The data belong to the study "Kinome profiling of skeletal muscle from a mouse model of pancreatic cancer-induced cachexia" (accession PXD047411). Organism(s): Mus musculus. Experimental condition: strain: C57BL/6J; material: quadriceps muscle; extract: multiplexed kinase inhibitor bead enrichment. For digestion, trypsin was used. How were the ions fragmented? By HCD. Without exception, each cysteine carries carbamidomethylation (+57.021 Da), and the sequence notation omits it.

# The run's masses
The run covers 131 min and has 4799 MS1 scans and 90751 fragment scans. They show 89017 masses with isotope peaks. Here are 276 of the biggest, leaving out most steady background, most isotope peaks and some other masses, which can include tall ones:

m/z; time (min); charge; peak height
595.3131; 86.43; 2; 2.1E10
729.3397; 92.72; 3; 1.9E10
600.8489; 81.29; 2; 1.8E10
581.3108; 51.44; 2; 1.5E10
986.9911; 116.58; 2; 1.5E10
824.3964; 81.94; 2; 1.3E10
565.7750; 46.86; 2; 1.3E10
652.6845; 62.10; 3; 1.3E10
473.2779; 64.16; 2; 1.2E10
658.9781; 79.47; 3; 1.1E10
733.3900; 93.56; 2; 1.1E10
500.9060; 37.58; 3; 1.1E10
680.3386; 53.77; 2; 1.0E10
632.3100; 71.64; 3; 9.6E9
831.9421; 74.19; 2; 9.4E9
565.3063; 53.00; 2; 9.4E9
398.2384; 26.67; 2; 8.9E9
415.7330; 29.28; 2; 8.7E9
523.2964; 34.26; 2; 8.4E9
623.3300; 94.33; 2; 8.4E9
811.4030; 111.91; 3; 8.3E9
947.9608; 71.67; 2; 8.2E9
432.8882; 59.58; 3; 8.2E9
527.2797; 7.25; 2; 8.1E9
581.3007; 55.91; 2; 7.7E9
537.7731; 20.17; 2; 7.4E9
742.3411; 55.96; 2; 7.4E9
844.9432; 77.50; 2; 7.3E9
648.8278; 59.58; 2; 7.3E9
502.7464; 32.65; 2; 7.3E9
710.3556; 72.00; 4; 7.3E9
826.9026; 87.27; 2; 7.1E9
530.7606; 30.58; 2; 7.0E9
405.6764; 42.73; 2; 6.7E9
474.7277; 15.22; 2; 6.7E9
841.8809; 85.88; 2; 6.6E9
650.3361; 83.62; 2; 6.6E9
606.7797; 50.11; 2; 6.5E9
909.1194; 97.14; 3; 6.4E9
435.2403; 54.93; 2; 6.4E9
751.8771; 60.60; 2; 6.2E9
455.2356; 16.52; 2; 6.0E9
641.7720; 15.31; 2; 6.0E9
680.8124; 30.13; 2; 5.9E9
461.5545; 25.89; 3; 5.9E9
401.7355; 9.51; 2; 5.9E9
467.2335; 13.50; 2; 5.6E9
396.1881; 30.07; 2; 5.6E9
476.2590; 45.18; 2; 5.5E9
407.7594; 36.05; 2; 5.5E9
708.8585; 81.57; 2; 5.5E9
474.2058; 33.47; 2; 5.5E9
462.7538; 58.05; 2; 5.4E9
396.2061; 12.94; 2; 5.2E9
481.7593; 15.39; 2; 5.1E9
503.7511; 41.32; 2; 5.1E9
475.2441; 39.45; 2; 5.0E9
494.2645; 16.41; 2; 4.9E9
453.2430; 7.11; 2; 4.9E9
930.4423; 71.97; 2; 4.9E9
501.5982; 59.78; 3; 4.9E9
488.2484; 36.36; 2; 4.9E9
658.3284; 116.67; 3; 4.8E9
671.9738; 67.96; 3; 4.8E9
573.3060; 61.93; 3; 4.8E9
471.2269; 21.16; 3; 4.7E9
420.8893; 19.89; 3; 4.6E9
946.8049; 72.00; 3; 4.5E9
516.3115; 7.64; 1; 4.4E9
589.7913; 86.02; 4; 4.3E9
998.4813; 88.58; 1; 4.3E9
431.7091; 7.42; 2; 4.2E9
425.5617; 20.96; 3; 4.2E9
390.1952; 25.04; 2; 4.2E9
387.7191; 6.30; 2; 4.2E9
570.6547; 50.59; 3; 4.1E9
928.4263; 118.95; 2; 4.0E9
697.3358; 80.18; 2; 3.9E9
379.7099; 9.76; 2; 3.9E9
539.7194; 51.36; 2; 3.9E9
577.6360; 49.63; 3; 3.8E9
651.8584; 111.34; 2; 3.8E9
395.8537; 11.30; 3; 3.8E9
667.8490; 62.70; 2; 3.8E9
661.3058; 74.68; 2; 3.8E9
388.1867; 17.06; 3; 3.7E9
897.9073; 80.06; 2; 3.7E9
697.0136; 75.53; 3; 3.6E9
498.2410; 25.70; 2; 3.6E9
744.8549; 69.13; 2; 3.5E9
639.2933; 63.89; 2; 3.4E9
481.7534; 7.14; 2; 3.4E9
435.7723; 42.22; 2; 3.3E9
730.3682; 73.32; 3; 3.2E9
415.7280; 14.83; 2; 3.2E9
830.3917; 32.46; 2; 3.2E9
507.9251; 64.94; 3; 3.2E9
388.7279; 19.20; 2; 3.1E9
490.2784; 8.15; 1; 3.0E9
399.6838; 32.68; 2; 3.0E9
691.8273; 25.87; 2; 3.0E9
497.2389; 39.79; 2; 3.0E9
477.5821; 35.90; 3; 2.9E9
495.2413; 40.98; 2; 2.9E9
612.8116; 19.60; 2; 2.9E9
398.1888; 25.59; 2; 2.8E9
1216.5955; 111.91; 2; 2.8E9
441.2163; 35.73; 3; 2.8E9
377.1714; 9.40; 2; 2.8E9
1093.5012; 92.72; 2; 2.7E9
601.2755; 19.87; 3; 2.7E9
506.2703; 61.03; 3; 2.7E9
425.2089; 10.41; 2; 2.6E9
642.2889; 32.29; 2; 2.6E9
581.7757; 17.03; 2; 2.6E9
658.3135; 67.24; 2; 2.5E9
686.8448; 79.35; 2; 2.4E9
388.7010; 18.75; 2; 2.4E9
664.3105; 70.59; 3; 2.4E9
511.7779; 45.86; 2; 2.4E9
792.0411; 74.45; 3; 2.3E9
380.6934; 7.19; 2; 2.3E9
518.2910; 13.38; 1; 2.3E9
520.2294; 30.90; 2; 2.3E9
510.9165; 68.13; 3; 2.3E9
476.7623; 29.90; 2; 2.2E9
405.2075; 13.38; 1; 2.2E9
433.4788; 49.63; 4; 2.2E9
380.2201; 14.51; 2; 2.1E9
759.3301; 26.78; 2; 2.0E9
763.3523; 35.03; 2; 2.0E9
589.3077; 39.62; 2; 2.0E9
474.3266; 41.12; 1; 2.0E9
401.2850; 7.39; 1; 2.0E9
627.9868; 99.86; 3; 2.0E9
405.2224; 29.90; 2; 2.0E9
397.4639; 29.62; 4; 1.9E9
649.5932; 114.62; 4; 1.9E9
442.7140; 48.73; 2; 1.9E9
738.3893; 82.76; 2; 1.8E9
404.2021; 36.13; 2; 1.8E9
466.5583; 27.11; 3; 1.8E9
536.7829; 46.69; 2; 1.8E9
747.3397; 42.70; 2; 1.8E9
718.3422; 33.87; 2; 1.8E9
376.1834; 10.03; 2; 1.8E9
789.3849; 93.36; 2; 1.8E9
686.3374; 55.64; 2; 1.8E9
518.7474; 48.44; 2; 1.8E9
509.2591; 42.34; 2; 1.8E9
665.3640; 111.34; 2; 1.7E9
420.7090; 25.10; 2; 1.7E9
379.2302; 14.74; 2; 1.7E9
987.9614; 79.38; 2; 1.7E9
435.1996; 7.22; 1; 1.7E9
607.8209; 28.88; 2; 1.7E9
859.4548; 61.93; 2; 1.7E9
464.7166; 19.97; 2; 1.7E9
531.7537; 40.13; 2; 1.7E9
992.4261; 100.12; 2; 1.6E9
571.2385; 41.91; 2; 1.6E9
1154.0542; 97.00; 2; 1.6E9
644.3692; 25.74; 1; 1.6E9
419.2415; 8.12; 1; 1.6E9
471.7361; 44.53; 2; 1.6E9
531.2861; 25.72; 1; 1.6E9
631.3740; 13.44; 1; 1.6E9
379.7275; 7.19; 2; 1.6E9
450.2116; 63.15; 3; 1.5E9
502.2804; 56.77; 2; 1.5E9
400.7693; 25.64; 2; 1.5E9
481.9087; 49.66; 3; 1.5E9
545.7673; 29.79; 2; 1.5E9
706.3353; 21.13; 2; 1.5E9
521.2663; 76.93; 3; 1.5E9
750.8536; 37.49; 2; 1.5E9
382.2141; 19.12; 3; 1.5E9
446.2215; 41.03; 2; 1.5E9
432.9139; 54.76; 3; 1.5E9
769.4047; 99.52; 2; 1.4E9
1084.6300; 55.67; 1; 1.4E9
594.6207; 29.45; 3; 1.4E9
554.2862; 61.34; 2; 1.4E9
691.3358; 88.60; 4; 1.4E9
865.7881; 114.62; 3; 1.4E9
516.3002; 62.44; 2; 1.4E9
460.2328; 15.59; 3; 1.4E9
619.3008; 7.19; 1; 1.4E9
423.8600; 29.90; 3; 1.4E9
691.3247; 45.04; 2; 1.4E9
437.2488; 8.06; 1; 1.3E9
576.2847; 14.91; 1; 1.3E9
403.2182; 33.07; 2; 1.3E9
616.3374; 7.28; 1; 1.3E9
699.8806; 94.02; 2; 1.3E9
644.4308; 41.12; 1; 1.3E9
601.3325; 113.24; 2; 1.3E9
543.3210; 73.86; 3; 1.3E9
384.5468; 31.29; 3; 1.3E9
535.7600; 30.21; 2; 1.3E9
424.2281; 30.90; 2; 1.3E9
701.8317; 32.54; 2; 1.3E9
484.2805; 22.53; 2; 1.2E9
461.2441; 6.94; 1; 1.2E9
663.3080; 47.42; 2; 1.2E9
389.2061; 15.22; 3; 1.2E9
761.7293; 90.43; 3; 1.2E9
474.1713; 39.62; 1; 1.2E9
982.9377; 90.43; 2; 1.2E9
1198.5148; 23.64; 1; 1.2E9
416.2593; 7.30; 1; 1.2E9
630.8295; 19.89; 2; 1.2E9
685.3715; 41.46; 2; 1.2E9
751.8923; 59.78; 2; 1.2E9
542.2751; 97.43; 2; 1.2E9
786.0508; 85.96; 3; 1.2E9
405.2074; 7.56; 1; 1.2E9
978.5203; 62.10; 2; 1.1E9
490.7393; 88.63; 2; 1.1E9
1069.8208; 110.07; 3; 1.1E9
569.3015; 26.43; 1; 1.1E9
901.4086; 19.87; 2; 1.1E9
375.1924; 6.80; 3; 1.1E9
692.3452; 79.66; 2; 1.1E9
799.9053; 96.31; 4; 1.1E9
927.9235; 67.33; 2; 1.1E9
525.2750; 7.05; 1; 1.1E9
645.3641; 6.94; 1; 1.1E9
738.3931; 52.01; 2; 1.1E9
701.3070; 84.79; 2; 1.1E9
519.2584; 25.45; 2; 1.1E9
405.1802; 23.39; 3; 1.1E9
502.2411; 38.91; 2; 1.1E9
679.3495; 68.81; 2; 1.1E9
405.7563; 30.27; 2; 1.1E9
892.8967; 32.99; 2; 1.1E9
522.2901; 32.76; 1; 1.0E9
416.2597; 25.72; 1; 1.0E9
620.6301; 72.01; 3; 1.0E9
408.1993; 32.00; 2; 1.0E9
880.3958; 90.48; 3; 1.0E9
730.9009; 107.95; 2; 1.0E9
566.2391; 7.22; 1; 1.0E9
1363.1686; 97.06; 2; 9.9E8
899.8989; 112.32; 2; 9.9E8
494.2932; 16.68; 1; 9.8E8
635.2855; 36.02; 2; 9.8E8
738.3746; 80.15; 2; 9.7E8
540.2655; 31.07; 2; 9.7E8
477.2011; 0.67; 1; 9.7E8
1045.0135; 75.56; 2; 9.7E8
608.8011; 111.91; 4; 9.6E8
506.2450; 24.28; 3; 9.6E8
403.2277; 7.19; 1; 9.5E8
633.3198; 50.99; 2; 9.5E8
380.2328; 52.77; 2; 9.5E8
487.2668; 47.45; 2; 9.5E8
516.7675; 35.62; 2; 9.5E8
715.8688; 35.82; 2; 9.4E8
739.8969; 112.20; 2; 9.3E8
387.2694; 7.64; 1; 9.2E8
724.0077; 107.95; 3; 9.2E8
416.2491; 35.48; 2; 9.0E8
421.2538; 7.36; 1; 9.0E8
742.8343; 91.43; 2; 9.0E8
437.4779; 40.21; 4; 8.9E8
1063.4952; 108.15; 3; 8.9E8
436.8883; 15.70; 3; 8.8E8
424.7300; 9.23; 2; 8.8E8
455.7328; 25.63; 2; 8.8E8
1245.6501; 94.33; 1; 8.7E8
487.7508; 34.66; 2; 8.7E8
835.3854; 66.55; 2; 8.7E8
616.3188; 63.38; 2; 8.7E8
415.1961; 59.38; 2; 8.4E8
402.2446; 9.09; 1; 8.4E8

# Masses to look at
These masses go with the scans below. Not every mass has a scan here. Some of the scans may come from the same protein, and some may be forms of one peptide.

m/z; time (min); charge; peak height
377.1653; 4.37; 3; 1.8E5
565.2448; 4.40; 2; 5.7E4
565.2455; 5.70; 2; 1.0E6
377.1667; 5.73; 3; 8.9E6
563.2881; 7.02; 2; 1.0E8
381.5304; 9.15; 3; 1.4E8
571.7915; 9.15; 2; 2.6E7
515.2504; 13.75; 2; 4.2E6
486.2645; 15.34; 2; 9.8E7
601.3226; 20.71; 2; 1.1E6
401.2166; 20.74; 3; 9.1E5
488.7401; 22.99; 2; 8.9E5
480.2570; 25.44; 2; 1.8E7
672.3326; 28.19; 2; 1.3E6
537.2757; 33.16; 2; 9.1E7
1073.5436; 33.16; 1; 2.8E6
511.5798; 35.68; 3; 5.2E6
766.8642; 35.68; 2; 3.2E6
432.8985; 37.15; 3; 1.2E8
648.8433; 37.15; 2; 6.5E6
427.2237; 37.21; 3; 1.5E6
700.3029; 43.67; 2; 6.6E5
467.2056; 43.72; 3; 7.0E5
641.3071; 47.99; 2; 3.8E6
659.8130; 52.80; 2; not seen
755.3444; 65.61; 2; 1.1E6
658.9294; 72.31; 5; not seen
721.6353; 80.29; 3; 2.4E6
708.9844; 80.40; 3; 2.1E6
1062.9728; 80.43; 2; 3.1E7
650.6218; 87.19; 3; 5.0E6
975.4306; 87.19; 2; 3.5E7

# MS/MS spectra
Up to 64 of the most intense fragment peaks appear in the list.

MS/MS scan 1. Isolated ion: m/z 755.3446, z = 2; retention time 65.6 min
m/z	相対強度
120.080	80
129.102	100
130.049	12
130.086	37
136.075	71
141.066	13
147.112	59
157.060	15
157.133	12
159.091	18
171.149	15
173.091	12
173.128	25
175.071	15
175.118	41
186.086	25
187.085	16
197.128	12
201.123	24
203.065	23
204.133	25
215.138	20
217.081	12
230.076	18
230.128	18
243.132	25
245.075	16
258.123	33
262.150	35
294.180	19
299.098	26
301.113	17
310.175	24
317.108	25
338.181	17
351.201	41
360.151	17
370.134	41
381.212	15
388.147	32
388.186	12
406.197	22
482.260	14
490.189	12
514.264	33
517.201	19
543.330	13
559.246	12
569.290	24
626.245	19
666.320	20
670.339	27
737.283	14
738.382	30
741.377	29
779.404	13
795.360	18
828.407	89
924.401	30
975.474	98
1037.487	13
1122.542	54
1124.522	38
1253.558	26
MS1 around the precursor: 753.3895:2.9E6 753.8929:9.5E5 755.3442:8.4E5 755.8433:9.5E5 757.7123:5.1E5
ID: SDGGAFFSATSTAYK (secure)
Matched peaks:
- Imm-F, 120.080
- y1-H2O, 129.102
- y1-NH3, 130.086
- Imm-Y, 136.075
- y1, 147.112
- int. AT, 173.091
- a2, 175.071
- int. GGA, 186.086
- b2, 203.065
- int. DGG, 230.076
- b4-H2O, 299.098
- int. DGGA, 301.113
- y2, 310.175
- b4, 317.108
- a5, 360.151
- b5-H2O, 370.134
- y3, 381.212
- b5, 388.147
- y8-NH3^2+, 406.197
- y4, 482.260
- b6-H2O, 517.201
- y5, 569.290
- y6, 670.339
- y7, 741.377
- y8, 828.407
- y9, 975.474
- y10, 1122.542

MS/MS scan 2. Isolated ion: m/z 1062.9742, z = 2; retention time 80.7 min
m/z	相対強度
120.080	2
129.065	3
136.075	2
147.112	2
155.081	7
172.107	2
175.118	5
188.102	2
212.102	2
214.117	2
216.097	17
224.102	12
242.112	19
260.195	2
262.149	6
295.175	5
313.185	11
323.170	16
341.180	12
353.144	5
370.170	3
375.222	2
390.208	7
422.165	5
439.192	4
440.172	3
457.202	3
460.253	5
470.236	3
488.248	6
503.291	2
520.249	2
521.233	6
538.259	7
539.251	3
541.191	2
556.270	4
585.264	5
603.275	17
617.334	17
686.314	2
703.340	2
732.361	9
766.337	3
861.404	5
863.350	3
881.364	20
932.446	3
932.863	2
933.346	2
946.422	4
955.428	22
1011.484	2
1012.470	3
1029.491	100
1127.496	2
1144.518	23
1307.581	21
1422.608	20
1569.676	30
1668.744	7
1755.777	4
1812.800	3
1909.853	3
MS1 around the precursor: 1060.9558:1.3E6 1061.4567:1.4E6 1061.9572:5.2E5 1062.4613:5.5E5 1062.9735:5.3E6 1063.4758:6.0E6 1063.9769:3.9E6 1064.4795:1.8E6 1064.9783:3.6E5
ID: TNPGSVFDYDPAEDNIQSR (secure)
Matched peaks:
- Imm-F, 120.080
- Imm-Y, 136.075
- int. PG, 155.081
- y1, 175.118
- a2, 188.102
- int. NP, 212.102
- b2, 216.097
- int. PGS-H2O, 224.102
- int. PGS, 242.112
- y2, 262.149
- int. PGSV, 341.180
- b4-NH3, 353.144
- b4, 370.170
- y3, 390.208
- b5-H2O, 439.192
- b5-NH3, 440.172
- b5, 457.202
- int. PGSVF, 488.248
- y4, 503.291
- b6-H2O, 538.259
- int. FDYD, 541.191
- b6, 556.270
- int. PGSVFD, 603.275
- y5, 617.334
- b7-NH3, 686.314
- b7, 703.340
- y6, 732.361
- y7, 861.404
- y8, 932.446
- y17-H2O^2+, 946.422
- y17^2+, 955.428
- y9-H2O, 1011.484
- y9, 1029.491
- y10-NH3, 1127.496
- y10, 1144.518
- y11, 1307.581
- y12, 1422.608
- y13, 1569.676
- y14, 1668.744
- y15, 1755.777
- y16, 1812.800
- y17, 1909.853

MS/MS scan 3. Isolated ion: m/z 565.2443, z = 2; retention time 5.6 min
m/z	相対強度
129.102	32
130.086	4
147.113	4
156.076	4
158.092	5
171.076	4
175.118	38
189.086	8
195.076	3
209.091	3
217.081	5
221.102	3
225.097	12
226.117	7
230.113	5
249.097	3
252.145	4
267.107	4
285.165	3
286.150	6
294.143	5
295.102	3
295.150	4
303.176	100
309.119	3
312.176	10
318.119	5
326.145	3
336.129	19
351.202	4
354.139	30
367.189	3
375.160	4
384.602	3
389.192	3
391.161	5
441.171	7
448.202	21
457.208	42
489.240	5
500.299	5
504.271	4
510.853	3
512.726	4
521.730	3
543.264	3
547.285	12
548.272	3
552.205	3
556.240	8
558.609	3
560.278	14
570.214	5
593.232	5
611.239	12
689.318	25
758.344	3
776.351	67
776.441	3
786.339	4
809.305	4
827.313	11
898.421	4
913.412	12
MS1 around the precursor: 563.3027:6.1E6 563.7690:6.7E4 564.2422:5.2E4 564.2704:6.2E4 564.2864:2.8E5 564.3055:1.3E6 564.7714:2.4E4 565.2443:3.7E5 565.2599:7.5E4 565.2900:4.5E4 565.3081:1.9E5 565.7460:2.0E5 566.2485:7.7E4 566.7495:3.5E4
ID: SEHSEAADQR (secure)
Matched peaks:
- y1-NH3, 158.092
- y1, 175.118
- a2, 189.086
- b2, 217.081
- int. HS, 225.097
- int. EH-H2O, 249.097
- int. EH, 267.107
- y2-H2O, 285.165
- y2-NH3, 286.150
- y2, 303.176
- a3, 326.145
- b3-H2O, 336.129
- b3, 354.139
- b4, 441.171
- y8-H2O^2+, 448.202
- y8^2+, 457.208
- y4, 489.240
- y9-H2O^2+, 512.726
- y9^2+, 521.730
- b5-H2O, 552.205
- precursor-H2O^2+, 556.240
- y5, 560.278
- b5, 570.214
- y6, 689.318
- y7-H2O, 758.344
- y7, 776.351
- b8-H2O, 809.305
- b8, 827.313
- y8, 913.412

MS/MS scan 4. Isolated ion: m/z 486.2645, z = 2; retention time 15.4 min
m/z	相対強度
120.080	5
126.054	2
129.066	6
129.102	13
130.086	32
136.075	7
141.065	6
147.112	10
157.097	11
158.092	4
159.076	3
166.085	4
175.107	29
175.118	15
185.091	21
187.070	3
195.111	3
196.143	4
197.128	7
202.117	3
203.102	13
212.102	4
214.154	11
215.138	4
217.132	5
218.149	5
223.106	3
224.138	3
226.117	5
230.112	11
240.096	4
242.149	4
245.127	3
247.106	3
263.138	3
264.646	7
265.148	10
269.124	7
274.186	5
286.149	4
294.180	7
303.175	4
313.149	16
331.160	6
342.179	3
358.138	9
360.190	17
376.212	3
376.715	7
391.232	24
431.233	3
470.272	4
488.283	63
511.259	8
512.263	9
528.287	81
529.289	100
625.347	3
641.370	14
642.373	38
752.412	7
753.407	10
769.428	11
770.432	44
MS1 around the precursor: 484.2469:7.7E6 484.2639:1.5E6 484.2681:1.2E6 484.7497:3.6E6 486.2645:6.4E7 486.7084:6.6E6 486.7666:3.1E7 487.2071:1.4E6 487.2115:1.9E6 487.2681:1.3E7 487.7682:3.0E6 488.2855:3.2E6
ID: TTQLPQQR (secure)
Matched peaks:
- y1-NH3, 158.092
- a2, 175.107
- y1, 175.118
- b2-H2O, 185.091
- b2, 203.102
- y4^2+, 264.646
- y2-NH3, 286.149
- y2, 303.175
- b3-H2O, 313.149
- b3, 331.160
- y3, 431.233
- y4-NH3, 511.259
- y4, 528.287
- y5, 641.370
- y6, 769.428

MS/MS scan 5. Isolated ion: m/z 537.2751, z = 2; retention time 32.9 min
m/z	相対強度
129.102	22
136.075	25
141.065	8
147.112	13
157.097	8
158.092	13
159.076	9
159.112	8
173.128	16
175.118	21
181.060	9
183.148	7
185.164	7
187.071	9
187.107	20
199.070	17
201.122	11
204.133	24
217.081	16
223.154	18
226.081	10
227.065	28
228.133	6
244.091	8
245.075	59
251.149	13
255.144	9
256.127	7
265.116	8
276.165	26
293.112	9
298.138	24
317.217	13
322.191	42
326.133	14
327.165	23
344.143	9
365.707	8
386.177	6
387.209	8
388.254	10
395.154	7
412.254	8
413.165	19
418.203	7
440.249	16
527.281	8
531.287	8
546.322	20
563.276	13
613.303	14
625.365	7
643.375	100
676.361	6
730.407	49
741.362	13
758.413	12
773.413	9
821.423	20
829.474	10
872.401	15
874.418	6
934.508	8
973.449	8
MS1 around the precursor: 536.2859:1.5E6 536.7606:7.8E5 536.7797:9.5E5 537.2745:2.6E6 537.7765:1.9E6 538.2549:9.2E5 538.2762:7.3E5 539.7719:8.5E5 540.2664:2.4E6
ID: EDVSPGTAIGK (secure)
Matched peaks:
- y1-H2O, 129.102
- int. GT-H2O, 141.065
- y1, 147.112
- int. GT, 159.076
- y2-NH3, 187.107
- y2, 204.133
- a2, 217.081
- b2-H2O, 227.065
- b2, 245.075
- int. PGT, 256.127
- y3, 317.217
- y7^2+, 322.191
- b3-H2O, 326.133
- int. PGTA, 327.165
- b3, 344.143
- y8^2+, 365.707
- y4, 388.254
- b4-H2O, 413.165
- int. PGTAI, 440.249
- y6, 546.322
- y7-H2O, 625.365
- y7, 643.375
- y8, 730.407
- y9, 829.474

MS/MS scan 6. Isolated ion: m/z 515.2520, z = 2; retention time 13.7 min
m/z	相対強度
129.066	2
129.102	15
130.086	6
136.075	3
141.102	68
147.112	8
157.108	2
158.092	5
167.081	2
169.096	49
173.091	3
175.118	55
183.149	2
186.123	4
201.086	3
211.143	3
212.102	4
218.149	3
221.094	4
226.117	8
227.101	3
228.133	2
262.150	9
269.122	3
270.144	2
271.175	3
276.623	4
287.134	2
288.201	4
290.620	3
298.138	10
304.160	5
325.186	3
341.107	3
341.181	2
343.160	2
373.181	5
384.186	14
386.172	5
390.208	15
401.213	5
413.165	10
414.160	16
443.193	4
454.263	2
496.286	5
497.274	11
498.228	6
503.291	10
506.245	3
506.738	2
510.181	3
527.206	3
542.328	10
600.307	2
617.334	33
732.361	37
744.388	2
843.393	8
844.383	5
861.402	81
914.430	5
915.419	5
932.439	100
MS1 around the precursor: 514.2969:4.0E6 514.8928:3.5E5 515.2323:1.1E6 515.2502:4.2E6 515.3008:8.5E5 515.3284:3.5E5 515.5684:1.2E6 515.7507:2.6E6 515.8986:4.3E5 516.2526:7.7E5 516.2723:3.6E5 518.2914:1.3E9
Relative to scan 2, this peptide measures about 1095.44 Da lighter. The peaks in common include scan 2's y1, y2, y3, y4, y5, y6, y7 and y8.
ID: PAEDNIQSR (secure)
Matched peaks:
- a2, 141.102
- y1-H2O, 157.108
- y1-NH3, 158.092
- b2, 169.096
- int. AE-CO, 173.091
- y1, 175.118
- int. AE, 201.086
- int. NI, 228.133
- y2, 262.150
- a3, 270.144
- b3, 298.138
- int. DNI, 343.160
- y3-NH3, 373.181
- y3, 390.208
- b4, 413.165
- y4, 503.291
- precursor-H2O^2+, 506.245
- precursor-NH3^2+, 506.738
- b5-NH3, 510.181
- b5, 527.206
- y5-NH3, 600.307
- y5, 617.334
- y6, 732.361
- y7-H2O, 843.393
- y7-NH3, 844.383
- y7, 861.402
- y8-H2O, 914.430
- y8-NH3, 915.419
- y8, 932.439

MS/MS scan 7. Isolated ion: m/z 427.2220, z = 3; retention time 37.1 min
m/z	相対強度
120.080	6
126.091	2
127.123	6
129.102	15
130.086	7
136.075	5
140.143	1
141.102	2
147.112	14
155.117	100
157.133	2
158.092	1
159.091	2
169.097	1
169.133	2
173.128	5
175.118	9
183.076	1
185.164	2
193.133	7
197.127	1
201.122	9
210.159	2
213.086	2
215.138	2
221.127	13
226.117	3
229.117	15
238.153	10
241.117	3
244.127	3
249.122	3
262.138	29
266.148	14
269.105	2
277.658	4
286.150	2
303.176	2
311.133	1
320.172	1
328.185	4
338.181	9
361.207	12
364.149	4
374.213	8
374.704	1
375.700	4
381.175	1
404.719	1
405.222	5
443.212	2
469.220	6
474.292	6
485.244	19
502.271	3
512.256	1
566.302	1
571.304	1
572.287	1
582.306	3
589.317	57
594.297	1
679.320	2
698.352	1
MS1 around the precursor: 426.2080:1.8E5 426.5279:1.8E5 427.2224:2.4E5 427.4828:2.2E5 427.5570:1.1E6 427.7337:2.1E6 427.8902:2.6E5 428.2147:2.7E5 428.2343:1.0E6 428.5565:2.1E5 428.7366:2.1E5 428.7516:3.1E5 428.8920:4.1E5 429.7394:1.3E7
ID: SLHMIN[-17.0265]VQAQR (favoured); SLHMINVQ[-17.0265]AQR (outside chance)
Matched peaks (best match):
- y1-NH3, 158.092
- a2, 173.128
- y1, 175.118
- b2, 201.122
- y2-NH3, 286.150
- y2, 303.176
- b3-H2O, 320.172
- b3, 338.181
- y3, 374.213
- b4, 469.220
- y4-NH3, 485.244
- y4, 502.271
- b5, 582.306
- b6, 679.320
- y6, 698.352

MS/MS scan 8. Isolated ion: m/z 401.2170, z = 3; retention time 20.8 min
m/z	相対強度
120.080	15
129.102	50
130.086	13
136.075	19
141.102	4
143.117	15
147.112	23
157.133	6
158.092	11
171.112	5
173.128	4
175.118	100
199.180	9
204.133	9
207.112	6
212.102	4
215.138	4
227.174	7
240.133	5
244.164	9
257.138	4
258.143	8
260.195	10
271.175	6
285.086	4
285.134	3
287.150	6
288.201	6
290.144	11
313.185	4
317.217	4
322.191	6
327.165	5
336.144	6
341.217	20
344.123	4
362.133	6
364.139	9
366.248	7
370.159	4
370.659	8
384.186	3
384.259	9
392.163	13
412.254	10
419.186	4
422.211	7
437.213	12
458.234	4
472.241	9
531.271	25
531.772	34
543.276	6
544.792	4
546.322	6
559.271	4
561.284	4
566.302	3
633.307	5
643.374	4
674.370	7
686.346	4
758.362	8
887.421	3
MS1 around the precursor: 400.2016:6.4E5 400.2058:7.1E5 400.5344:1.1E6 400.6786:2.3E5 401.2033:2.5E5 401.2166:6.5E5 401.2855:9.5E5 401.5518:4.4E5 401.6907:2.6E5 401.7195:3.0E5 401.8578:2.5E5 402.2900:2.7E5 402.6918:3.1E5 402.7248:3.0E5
Against scan 5, the neutral mass is about 128.09 Da heavier. Shared peaks include scan 5's y1, y2, y3, y6, y7 and y7^2+. Moved by the same mass: that scan's b3 to 472.241 (b4 here).
ID: KEDVSPGTAIGK (probable)
Matched peaks:
- y1-H2O, 129.102
- y1-NH3, 130.086
- y1, 147.112
- y2, 204.133
- b2-H2O, 240.133
- b2, 258.143
- y7-H2O^2+, 313.185
- y3, 317.217
- y7^2+, 322.191
- b4, 472.241
- y6, 546.322
- b5, 559.271
- y7, 643.374

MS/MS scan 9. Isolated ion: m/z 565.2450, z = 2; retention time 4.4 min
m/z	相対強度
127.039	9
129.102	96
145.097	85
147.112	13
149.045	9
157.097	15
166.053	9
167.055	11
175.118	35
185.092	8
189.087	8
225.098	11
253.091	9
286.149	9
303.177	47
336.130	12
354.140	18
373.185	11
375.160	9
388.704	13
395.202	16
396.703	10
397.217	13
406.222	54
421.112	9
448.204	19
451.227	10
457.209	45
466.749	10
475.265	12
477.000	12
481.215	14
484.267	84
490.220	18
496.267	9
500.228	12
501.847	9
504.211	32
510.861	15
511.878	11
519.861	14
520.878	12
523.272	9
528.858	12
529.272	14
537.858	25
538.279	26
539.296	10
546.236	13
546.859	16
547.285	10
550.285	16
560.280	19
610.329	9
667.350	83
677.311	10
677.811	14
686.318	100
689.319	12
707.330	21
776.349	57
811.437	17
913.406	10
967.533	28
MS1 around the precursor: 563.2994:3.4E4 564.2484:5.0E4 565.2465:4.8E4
The same precursor as scan 3. Recurring here: that scan's b3, y1, y2, y5, y6, y7, y8 and y8^2+.
ID: SEHSEAADQR (secure)
Matched peaks:
- y1, 175.118
- a2, 189.087
- y2-NH3, 286.149
- y2, 303.177
- b3-H2O, 336.130
- b3, 354.140
- y8-H2O^2+, 448.204
- y8^2+, 457.209
- y5, 560.280
- y6, 689.319
- y7, 776.349
- y8, 913.406

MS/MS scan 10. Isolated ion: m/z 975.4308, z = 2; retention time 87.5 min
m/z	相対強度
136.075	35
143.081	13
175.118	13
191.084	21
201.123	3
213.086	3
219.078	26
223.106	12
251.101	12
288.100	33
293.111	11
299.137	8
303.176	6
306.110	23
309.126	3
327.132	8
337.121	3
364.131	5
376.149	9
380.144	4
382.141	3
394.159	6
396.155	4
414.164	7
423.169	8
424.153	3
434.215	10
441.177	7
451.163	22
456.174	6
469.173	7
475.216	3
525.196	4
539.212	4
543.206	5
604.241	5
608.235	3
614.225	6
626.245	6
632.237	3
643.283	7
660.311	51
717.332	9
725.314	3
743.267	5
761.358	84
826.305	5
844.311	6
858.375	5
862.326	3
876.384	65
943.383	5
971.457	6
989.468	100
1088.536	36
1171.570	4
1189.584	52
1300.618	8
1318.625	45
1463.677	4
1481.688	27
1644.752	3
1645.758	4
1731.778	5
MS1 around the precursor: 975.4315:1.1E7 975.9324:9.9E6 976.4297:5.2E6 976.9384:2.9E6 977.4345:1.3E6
ID: SMSYYETVLDTPEMQR (secure)
Matched peaks:
- Imm-Y, 136.075
- y1, 175.118
- a2, 191.084
- int. TV, 201.123
- b2, 219.078
- int. SY-CO, 223.106
- int. SY, 251.101
- b3-H2O, 288.100
- int. YE, 293.111
- int. YY-CO, 299.137
- y2, 303.176
- b3, 306.110
- int. YY, 327.132
- int. MSY-H2O, 364.131
- int. YET-H2O, 376.149
- int. MSY, 382.141
- int. YET, 394.159
- int. SYY-H2O, 396.155
- int. SYY, 414.164
- y3, 434.215
- a4, 441.177
- b4-H2O, 451.163
- int. YYE, 456.174
- b4, 469.173
- int. SYYE, 543.206
- a5, 604.241
- b5-H2O, 614.225
- b5, 632.237
- y5-NH3, 643.283
- y5, 660.311
- b6-H2O, 743.267
- y6, 761.358
- b7-H2O, 844.311
- y7-H2O, 858.375
- b7, 862.326
- y7, 876.384
- b8-H2O, 943.383
- y8-H2O, 971.457
- y8, 989.468
- y9, 1088.536
- y10-H2O, 1171.570
- y10, 1189.584
- y11-H2O, 1300.618
- y11, 1318.625
- y12-H2O, 1463.677
- y12, 1481.688
- y13, 1644.752
- y13 isotope, 1645.758
- y14, 1731.778

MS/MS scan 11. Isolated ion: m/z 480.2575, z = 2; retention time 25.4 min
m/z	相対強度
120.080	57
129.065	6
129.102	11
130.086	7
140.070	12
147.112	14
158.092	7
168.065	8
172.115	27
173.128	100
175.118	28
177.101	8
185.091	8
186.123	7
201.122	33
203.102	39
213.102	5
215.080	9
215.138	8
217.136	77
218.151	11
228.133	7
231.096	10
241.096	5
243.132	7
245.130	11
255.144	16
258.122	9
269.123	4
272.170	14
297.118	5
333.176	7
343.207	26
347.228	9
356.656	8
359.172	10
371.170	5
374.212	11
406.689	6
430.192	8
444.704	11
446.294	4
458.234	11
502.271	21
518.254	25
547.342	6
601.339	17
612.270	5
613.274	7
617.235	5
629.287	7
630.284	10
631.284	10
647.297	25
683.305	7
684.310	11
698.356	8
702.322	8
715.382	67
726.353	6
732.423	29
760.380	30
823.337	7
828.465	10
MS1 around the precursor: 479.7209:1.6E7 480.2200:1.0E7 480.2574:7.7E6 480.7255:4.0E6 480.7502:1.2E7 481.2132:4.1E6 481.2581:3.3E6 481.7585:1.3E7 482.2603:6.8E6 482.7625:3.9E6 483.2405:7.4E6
ID: MINVQAQR (secure)
Matched peaks:
- y1-NH3, 158.092
- y1, 175.118
- a2, 217.136
- b2, 245.130
- b3, 359.172
- y3, 374.212
- y4, 502.271
- y5, 601.339
- y6-NH3, 698.356
- y6, 715.382
- y7, 828.465

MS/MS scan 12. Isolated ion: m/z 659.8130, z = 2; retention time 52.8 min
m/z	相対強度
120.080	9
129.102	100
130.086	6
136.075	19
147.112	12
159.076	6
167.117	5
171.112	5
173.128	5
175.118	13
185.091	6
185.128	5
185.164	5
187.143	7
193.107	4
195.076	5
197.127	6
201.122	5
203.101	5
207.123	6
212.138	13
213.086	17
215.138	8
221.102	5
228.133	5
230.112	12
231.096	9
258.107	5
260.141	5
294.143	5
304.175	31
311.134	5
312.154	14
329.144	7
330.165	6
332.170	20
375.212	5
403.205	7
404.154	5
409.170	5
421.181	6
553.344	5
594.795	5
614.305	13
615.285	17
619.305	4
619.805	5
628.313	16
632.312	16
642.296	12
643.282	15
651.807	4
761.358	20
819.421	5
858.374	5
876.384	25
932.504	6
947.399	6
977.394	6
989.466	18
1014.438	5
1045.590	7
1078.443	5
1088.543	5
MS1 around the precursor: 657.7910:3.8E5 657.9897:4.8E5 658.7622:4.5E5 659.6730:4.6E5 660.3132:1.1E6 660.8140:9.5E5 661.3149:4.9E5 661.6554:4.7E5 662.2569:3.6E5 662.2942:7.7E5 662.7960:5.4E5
Compared with scan 10, the neutral mass is about 631.24 Da lighter. Recurring here: scan 10's y1, y6, y7, y8 and y9. Moved by the same mass: scan 10's b7 to 231.096 (b2 here).
ID: ETVLDTPEMQR (secure)
Matched peaks:
- y1, 175.118
- a2, 203.101
- b2-H2O, 213.086
- b2, 231.096
- b3-H2O, 312.154
- b3, 330.165
- y5-H2O, 642.296
- y5-NH3, 643.282
- y6, 761.358
- y7-H2O, 858.374
- y7, 876.384
- y8, 989.466
- y9, 1088.543

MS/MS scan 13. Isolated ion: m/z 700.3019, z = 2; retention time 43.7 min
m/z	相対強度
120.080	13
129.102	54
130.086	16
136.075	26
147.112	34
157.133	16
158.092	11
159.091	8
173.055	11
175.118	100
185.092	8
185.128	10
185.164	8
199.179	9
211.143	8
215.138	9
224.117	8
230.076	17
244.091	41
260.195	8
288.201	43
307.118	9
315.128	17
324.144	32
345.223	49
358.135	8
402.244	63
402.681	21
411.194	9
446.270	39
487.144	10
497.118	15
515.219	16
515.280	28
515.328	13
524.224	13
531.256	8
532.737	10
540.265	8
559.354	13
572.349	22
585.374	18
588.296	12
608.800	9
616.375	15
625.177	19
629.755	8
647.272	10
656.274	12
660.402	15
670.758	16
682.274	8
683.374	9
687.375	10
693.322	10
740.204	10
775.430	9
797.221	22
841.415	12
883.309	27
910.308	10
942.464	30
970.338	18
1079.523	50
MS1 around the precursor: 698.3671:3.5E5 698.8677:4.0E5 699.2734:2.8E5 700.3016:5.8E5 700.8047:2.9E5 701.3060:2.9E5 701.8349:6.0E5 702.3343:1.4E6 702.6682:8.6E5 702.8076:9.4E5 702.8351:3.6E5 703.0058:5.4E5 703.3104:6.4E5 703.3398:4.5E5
ID: NDQDQDTITGLR + an aluminium ion in place of three protons (+23.958 Da) (site open) (probable)
Matched peaks:
- y1-NH3, 158.092
- y1, 175.118
- b2, 230.076
- y2, 288.201
- y3, 345.223
- b3, 358.135
- y4, 446.270
- b4, 497.118
- y5, 559.354
- b5, 625.177
- y6, 660.402
- b6, 740.204
- y7, 775.430

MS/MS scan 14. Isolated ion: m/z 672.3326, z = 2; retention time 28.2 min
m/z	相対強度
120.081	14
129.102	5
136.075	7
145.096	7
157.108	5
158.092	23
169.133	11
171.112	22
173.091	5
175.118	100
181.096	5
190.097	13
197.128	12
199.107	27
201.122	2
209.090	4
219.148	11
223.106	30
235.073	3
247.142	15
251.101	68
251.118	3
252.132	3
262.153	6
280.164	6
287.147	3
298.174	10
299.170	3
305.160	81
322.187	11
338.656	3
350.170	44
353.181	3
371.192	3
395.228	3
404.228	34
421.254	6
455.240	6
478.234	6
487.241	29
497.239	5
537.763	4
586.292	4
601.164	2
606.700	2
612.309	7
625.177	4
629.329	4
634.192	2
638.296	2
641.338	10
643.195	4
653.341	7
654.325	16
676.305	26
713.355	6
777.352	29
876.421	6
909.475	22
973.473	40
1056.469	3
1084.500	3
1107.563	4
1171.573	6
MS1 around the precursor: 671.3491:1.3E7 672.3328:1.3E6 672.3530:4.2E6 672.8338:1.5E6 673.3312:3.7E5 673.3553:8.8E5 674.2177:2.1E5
ID: ATPTPVTPEM[+15.9949]QR (secure)
Matched peaks:
- a2, 145.096
- y1-H2O, 157.108
- y1-NH3, 158.092
- b2, 173.091
- y1, 175.118
- b3-H2O, 252.132
- int. TPV-H2O, 280.164
- int. TPV, 298.174
- b4-H2O, 353.181
- b4, 371.192
- int. PTPV, 395.228
- y8-CH4SO^2+, 455.240
- y8-H2O^2+, 478.234
- y8^2+, 487.241
- y9^2+, 537.763
- y10^2+, 586.292
- y5-CH4SO, 612.309
- y5, 676.305
- y6-CH4SO, 713.355
- y6, 777.352
- y7, 876.421
- y8-CH4SO, 909.475
- y8, 973.473
- y10, 1171.573

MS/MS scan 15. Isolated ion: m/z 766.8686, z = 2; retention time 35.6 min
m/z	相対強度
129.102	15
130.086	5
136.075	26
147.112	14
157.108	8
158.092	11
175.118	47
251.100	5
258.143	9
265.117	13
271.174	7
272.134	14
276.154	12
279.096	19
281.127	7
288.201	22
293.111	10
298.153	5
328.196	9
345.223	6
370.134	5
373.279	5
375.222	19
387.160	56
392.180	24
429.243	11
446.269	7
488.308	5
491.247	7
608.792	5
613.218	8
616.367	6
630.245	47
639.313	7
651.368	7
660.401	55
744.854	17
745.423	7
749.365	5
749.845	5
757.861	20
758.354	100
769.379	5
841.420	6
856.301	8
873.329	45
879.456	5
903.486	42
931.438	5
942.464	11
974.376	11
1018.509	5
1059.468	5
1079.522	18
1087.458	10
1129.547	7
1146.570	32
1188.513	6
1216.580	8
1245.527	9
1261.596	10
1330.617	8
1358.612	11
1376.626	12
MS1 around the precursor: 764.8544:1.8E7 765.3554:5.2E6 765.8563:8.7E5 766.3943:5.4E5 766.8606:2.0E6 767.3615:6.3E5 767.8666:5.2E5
Against scan 13, the neutral mass is about 133.13 Da heavier. Recurring here: that scan's y1, y2, y3, y4 and y6. Shifted by that mass: that scan's b4 to 630.245 (b5 here), b6 to 873.329 (b7 here).
ID: RN[+0.9840]DQDQDTITGLR (secure)
Matched peaks:
- y1-H2O, 157.108
- y1-NH3, 158.092
- y1, 175.118
- y2-NH3, 271.174
- b2, 272.134
- y2, 288.201
- y3-NH3, 328.196
- y3, 345.223
- b3-NH3, 370.134
- b3, 387.160
- y4-NH3, 429.243
- y4, 446.269
- b5-NH3, 613.218
- b5, 630.245
- y6, 660.401
- precursor-H2O^2+, 757.861
- precursor-NH3^2+, 758.354
- b7-NH3, 856.301
- b7, 873.329
- y8, 903.486
- b8, 974.376
- y9, 1018.509
- a9, 1059.468
- b9, 1087.458
- y10-NH3, 1129.547
- y10, 1146.570
- b10, 1188.513
- b11, 1245.527
- y11, 1261.596
- a12, 1330.617
- b12, 1358.612
- y12, 1376.626

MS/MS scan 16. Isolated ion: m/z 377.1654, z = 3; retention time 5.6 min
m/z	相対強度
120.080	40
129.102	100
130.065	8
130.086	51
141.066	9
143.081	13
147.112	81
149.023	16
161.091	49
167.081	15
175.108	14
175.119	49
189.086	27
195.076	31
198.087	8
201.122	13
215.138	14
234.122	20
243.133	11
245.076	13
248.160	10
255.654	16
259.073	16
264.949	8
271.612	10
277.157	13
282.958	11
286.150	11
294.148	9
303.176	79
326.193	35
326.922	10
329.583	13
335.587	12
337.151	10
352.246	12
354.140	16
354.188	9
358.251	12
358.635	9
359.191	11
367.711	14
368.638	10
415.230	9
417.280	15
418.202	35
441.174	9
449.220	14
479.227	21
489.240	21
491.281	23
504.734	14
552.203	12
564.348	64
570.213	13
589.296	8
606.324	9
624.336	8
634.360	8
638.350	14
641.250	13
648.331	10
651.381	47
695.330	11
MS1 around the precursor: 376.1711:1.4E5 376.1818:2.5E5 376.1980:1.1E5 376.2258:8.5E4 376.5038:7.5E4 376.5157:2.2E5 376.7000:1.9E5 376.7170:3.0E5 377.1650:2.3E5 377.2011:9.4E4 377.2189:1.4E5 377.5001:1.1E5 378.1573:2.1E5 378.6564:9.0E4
Same neutral mass as scan 3, in a different charge state and at about the same time. Recurring here: scan 3's b3, b4, b5, y1, y2 and y4.
ID: SEHSEAADQR (secure)
Matched peaks:
- y1, 175.119
- a2, 189.086
- y2-NH3, 286.150
- y2, 303.176
- b3, 354.140
- y3, 418.202
- b4, 441.174
- y4, 489.240
- b5-H2O, 552.203
- b5, 570.213
- b6, 641.250

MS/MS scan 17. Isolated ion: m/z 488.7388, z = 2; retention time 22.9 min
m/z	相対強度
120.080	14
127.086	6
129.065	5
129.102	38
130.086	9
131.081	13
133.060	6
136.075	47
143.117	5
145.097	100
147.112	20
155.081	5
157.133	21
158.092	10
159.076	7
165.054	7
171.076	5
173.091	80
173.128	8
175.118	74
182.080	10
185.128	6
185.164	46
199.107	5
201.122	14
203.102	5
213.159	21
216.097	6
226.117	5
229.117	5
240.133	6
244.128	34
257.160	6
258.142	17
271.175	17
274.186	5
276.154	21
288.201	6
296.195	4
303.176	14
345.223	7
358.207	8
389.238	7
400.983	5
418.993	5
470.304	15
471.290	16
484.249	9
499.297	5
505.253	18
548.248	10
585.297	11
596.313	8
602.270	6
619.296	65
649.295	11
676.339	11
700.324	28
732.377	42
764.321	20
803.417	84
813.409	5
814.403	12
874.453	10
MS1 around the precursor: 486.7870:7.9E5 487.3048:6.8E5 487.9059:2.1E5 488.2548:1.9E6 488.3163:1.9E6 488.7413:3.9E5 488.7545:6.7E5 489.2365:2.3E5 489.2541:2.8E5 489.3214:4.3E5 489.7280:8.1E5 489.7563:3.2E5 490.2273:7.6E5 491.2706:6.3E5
ID: VLDTPEM[+15.9949]R (uncertain); VLDTP[+15.9949]EMR (uncertain)
Matched peaks (best match):
- y1-NH3, 158.092
- y1, 175.118
- a2, 185.164
- b2, 213.159
- y4-CH4SO, 484.249
- y4, 548.248
- y5-CH4SO, 585.297
- y5, 649.295
- y6-CH4SO, 700.324
- y6, 764.321
- y7-CH4SO, 813.409

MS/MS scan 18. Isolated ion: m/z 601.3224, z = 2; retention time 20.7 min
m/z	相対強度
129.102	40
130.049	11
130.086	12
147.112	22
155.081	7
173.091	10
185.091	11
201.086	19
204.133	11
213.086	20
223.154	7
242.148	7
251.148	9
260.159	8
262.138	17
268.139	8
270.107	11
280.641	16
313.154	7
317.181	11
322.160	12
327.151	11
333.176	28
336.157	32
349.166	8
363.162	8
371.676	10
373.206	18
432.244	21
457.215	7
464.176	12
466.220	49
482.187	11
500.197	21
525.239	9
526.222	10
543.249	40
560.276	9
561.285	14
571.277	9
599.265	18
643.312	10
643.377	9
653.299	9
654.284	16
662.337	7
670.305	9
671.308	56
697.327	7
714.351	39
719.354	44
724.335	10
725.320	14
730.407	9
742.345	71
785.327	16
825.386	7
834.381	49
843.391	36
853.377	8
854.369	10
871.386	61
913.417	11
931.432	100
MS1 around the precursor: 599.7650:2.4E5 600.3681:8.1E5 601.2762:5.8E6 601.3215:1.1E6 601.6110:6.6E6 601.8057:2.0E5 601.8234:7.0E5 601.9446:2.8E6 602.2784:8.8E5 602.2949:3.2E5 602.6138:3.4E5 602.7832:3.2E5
Same neutral mass as scan 8, in a different charge state and at about the same time. Recurring here: scan 8's y1, y2 and y7.
ID: KEDVSPGTAIGK (uncertain)
Matched peaks:
- y1-H2O, 129.102
- y1-NH3, 130.086
- y1, 147.112
- y2, 204.133
- y7, 643.377
- y8, 730.407

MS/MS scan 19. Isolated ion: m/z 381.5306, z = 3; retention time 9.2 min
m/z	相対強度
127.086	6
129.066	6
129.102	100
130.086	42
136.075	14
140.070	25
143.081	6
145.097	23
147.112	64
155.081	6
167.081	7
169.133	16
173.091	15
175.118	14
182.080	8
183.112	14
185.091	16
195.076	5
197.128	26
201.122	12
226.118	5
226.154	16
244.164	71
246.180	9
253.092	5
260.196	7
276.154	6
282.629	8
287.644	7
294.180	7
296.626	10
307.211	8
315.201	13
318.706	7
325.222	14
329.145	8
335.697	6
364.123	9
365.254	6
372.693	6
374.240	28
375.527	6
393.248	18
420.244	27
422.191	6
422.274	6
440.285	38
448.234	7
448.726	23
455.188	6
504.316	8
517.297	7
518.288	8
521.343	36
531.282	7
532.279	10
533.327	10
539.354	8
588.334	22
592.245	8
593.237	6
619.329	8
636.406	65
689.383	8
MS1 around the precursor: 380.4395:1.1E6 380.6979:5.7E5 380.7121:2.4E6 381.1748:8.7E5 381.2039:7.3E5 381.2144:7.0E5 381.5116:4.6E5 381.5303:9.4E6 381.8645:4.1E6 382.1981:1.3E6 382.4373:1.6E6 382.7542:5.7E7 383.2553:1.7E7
ID: QTQDHISSVK (secure)
Matched peaks:
- y1-H2O, 129.102
- y1-NH3, 130.086
- y1, 147.112
- y2, 246.180
- b5-H2O^2+, 296.626
- y3-H2O, 315.201
- y6^2+, 335.697
- precursor-H2O^3+, 375.527
- y4, 420.244
- y8-H2O^2+, 448.234
- y8-NH3^2+, 448.726
- b4-H2O, 455.188
- y5, 533.327
- b5-H2O, 592.245

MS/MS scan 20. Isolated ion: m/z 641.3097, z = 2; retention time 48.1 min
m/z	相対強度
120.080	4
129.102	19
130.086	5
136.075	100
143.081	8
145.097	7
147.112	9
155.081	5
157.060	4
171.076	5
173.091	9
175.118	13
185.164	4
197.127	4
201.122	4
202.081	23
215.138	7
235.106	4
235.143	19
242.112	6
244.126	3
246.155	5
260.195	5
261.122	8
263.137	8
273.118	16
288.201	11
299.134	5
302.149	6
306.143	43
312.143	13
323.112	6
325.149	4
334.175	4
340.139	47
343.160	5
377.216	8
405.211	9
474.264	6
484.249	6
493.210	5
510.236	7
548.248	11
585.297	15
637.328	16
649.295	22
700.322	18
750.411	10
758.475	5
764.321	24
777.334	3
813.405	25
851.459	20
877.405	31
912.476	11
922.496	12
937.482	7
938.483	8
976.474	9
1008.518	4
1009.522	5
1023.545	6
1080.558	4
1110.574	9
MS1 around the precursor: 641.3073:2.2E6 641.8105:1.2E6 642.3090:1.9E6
ID: AAYVLDTPEM[+15.9949]R (secure)
Matched peaks:
- Imm-Y, 136.075
- b2, 143.081
- y1, 175.118
- b3, 306.143
- y5^2+, 325.149
- int. AYV, 334.175
- a4, 377.216
- b4, 405.211
- y4-CH4SO, 484.249
- y4, 548.248
- y5-CH4SO, 585.297
- y5, 649.295
- y6-CH4SO, 700.322
- y6, 764.321
- b8-H2O, 813.405
- y7, 877.405
- y8-CH4SO, 912.476
- y8, 976.474
Looks chimeric with: ATSTATLYVEAR, charge 2, m/z 641.83; its peaks: b2 173.091, y2 246.155, y4 474.264, y5 637.328, y6 750.411, y7 851.459, y8 922.496, y9 1023.545, y10 1110.574

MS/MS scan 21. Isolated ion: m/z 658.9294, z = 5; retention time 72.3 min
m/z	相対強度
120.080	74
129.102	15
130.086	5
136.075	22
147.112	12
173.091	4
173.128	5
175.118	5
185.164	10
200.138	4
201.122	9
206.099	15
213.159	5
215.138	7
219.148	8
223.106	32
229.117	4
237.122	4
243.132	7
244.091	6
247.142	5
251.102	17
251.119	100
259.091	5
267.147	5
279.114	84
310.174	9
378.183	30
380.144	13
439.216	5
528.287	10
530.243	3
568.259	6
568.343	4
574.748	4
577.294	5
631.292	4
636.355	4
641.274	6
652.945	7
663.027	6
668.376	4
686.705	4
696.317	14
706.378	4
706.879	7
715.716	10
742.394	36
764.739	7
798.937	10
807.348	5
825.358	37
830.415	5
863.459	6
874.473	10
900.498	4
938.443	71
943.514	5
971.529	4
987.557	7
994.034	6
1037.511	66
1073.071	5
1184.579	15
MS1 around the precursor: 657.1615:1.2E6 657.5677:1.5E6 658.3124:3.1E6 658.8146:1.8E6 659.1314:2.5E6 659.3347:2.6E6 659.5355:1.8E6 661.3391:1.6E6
ID: LSTYSDGGAFFSATSTAYKHVKTTQLPQQR (probable)
Matched peaks:
- Imm-F, 120.080
- Imm-Y, 136.075
- a2, 173.128
- y1, 175.118
- b2, 201.122
- y4, 528.287
- y17^3+, 663.027
- y11^2+, 668.376
- y18^3+, 686.705
- y19^3+, 715.716
- y20^3+, 764.739
- y16^2+, 943.514
- y8, 971.529
- y17^2+, 994.034
- y19^2+, 1073.071

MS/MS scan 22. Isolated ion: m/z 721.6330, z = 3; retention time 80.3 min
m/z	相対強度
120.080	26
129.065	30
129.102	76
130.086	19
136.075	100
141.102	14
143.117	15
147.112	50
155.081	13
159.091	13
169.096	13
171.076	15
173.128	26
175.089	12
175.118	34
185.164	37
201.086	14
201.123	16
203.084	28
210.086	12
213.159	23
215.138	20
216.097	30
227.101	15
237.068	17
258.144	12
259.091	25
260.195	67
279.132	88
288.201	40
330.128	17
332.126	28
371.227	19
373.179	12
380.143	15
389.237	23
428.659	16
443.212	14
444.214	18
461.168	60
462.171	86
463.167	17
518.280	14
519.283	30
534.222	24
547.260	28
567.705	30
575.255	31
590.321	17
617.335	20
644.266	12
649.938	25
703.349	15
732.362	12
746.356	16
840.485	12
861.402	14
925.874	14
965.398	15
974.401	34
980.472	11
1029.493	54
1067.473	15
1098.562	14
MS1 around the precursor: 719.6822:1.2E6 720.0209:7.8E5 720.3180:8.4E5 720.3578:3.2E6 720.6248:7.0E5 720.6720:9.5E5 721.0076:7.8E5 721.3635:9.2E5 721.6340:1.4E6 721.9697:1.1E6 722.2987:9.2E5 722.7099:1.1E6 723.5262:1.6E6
ID: TNPGSVFDYDPAEDNIQSR and a calcium ion in place of two protons (+37.947 Da), position not fixed by the fragments (uncertain)
Matched peaks:
- Imm-F, 120.080
- Imm-Y, 136.075
- y1, 175.118
- b2, 216.097
- y3-NH3, 373.179
- y5, 617.335
- y17^3+, 649.938
- y6, 732.362
- y7, 861.402
- y16^2+, 925.874
- y17-H2O^2+, 965.398
- y17^2+, 974.401
- y9, 1029.493

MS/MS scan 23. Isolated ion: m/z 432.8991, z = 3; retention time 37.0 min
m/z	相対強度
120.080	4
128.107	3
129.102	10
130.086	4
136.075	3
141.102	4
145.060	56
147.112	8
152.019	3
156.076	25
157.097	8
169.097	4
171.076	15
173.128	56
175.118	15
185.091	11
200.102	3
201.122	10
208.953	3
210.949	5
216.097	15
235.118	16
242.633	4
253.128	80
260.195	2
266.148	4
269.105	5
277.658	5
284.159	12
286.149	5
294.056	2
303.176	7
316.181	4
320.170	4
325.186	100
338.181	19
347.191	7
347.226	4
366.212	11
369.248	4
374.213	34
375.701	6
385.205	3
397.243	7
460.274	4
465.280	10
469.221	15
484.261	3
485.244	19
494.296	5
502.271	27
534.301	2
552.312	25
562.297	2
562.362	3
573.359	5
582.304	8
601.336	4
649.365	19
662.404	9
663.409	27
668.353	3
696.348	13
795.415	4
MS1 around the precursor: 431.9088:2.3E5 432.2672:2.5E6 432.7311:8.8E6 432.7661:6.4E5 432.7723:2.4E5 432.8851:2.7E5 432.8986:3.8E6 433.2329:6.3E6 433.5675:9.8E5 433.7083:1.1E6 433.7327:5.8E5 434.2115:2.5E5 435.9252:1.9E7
Relative to scan 11, this peptide measures about 337.18 Da heavier. Recurring here: that scan's y1, y3, y4 and y5. Moved by the same mass: scan 11's b2 to 582.304 (b5 here), b3 to 696.348 (b6 here).
ID: SLHMINVQAQR (secure)
Matched peaks:
- a2, 173.128
- y1, 175.118
- b2, 201.122
- y2-NH3, 286.149
- y2, 303.176
- b3-H2O, 320.170
- b3, 338.181
- y3, 374.213
- b4, 469.221
- y4-H2O, 484.261
- y4-NH3, 485.244
- y4, 502.271
- b5, 582.304
- y5, 601.336
- a6, 668.353
- b6, 696.348
- b7, 795.415
Looks chimeric with: SGAPSVLPH, charge 2, m/z 432.73; its peaks: b2 145.060, y1 156.076, b3 216.097, y2 253.128, y3 366.212, y4 465.280, y5 552.312, y6 649.365

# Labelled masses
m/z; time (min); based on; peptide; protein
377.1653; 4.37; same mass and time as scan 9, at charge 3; SEHSEAADQR; Neb
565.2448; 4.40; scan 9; SEHSEAADQR; Neb
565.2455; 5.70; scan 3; SEHSEAADQR; Neb
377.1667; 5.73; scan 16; SEHSEAADQR; Neb
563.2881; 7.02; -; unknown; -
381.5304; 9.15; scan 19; QTQDHISSVK; Neb
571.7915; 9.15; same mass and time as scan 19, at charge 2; QTQDHISSVK; Neb
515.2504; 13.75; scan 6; PAEDNIQSR; Neb
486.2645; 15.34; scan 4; TTQLPQQR; Neb
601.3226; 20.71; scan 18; KEDVSPGTAIGK (uncertain); Neb, if the peptide is right
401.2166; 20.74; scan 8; KEDVSPGTAIGK; Neb
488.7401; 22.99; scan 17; VLDTPEM[+15.9949]R (site uncertain); Neb
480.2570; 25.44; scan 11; MINVQAQR; Neb
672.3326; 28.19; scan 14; ATPTPVTPEM[+15.9949]QR; Neb
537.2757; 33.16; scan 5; EDVSPGTAIGK; Neb
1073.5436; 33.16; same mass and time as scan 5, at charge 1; EDVSPGTAIGK; Neb
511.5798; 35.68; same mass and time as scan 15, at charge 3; RN[+0.9840]DQDQDTITGLR; Neb
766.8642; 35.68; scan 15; RN[+0.9840]DQDQDTITGLR; Neb
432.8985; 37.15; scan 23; SLHMINVQAQR; Neb
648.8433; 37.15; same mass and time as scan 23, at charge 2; SLHMINVQAQR; Neb
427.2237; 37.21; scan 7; SLHMIN[-17.0265]VQAQR (uncertain); Neb, if the peptide is right
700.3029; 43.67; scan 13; NDQDQDTITGLR plus an aluminium ion in place of three protons (+23.958 Da), site not determined; Neb
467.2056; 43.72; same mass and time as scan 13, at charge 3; NDQDQDTITGLR + an aluminium ion in place of three protons (+23.958 Da) (site open); Neb
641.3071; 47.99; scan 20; AAYVLDTPEM[+15.9949]R; Neb
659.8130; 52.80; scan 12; ETVLDTPEMQR; Neb
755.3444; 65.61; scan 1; SDGGAFFSATSTAYK; Neb
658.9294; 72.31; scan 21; LSTYSDGGAFFSATSTAYKHVKTTQLPQQR; Neb
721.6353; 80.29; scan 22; TNPGSVFDYDPAEDNIQSR, carrying a calcium ion in place of two protons (+37.947 Da) at an undetermined site (only a guess); Neb, if the peptide is right
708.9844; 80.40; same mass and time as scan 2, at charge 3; TNPGSVFDYDPAEDNIQSR; Neb
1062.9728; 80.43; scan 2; TNPGSVFDYDPAEDNIQSR; Neb
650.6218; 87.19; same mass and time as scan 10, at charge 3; SMSYYETVLDTPEMQR; Neb
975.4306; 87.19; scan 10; SMSYYETVLDTPEMQR; Neb

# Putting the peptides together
- Scans 1, 2, 3, 4, 5, 6, 8, 9, 10, 11, 12, 13, 14, 15, 16, 17, 19, 20, 21 and 23: 18 peptides of Nebulin (Neb, A0A571BF58). These scans cover residues 6850-6865, 6914-6925, 6934-6943, 7168-7179, 7266-7276, 7339-7351, 7355-7384 and 7405-7444 of its 7523 residues. Scans 7, 18 and 22 may belong here too.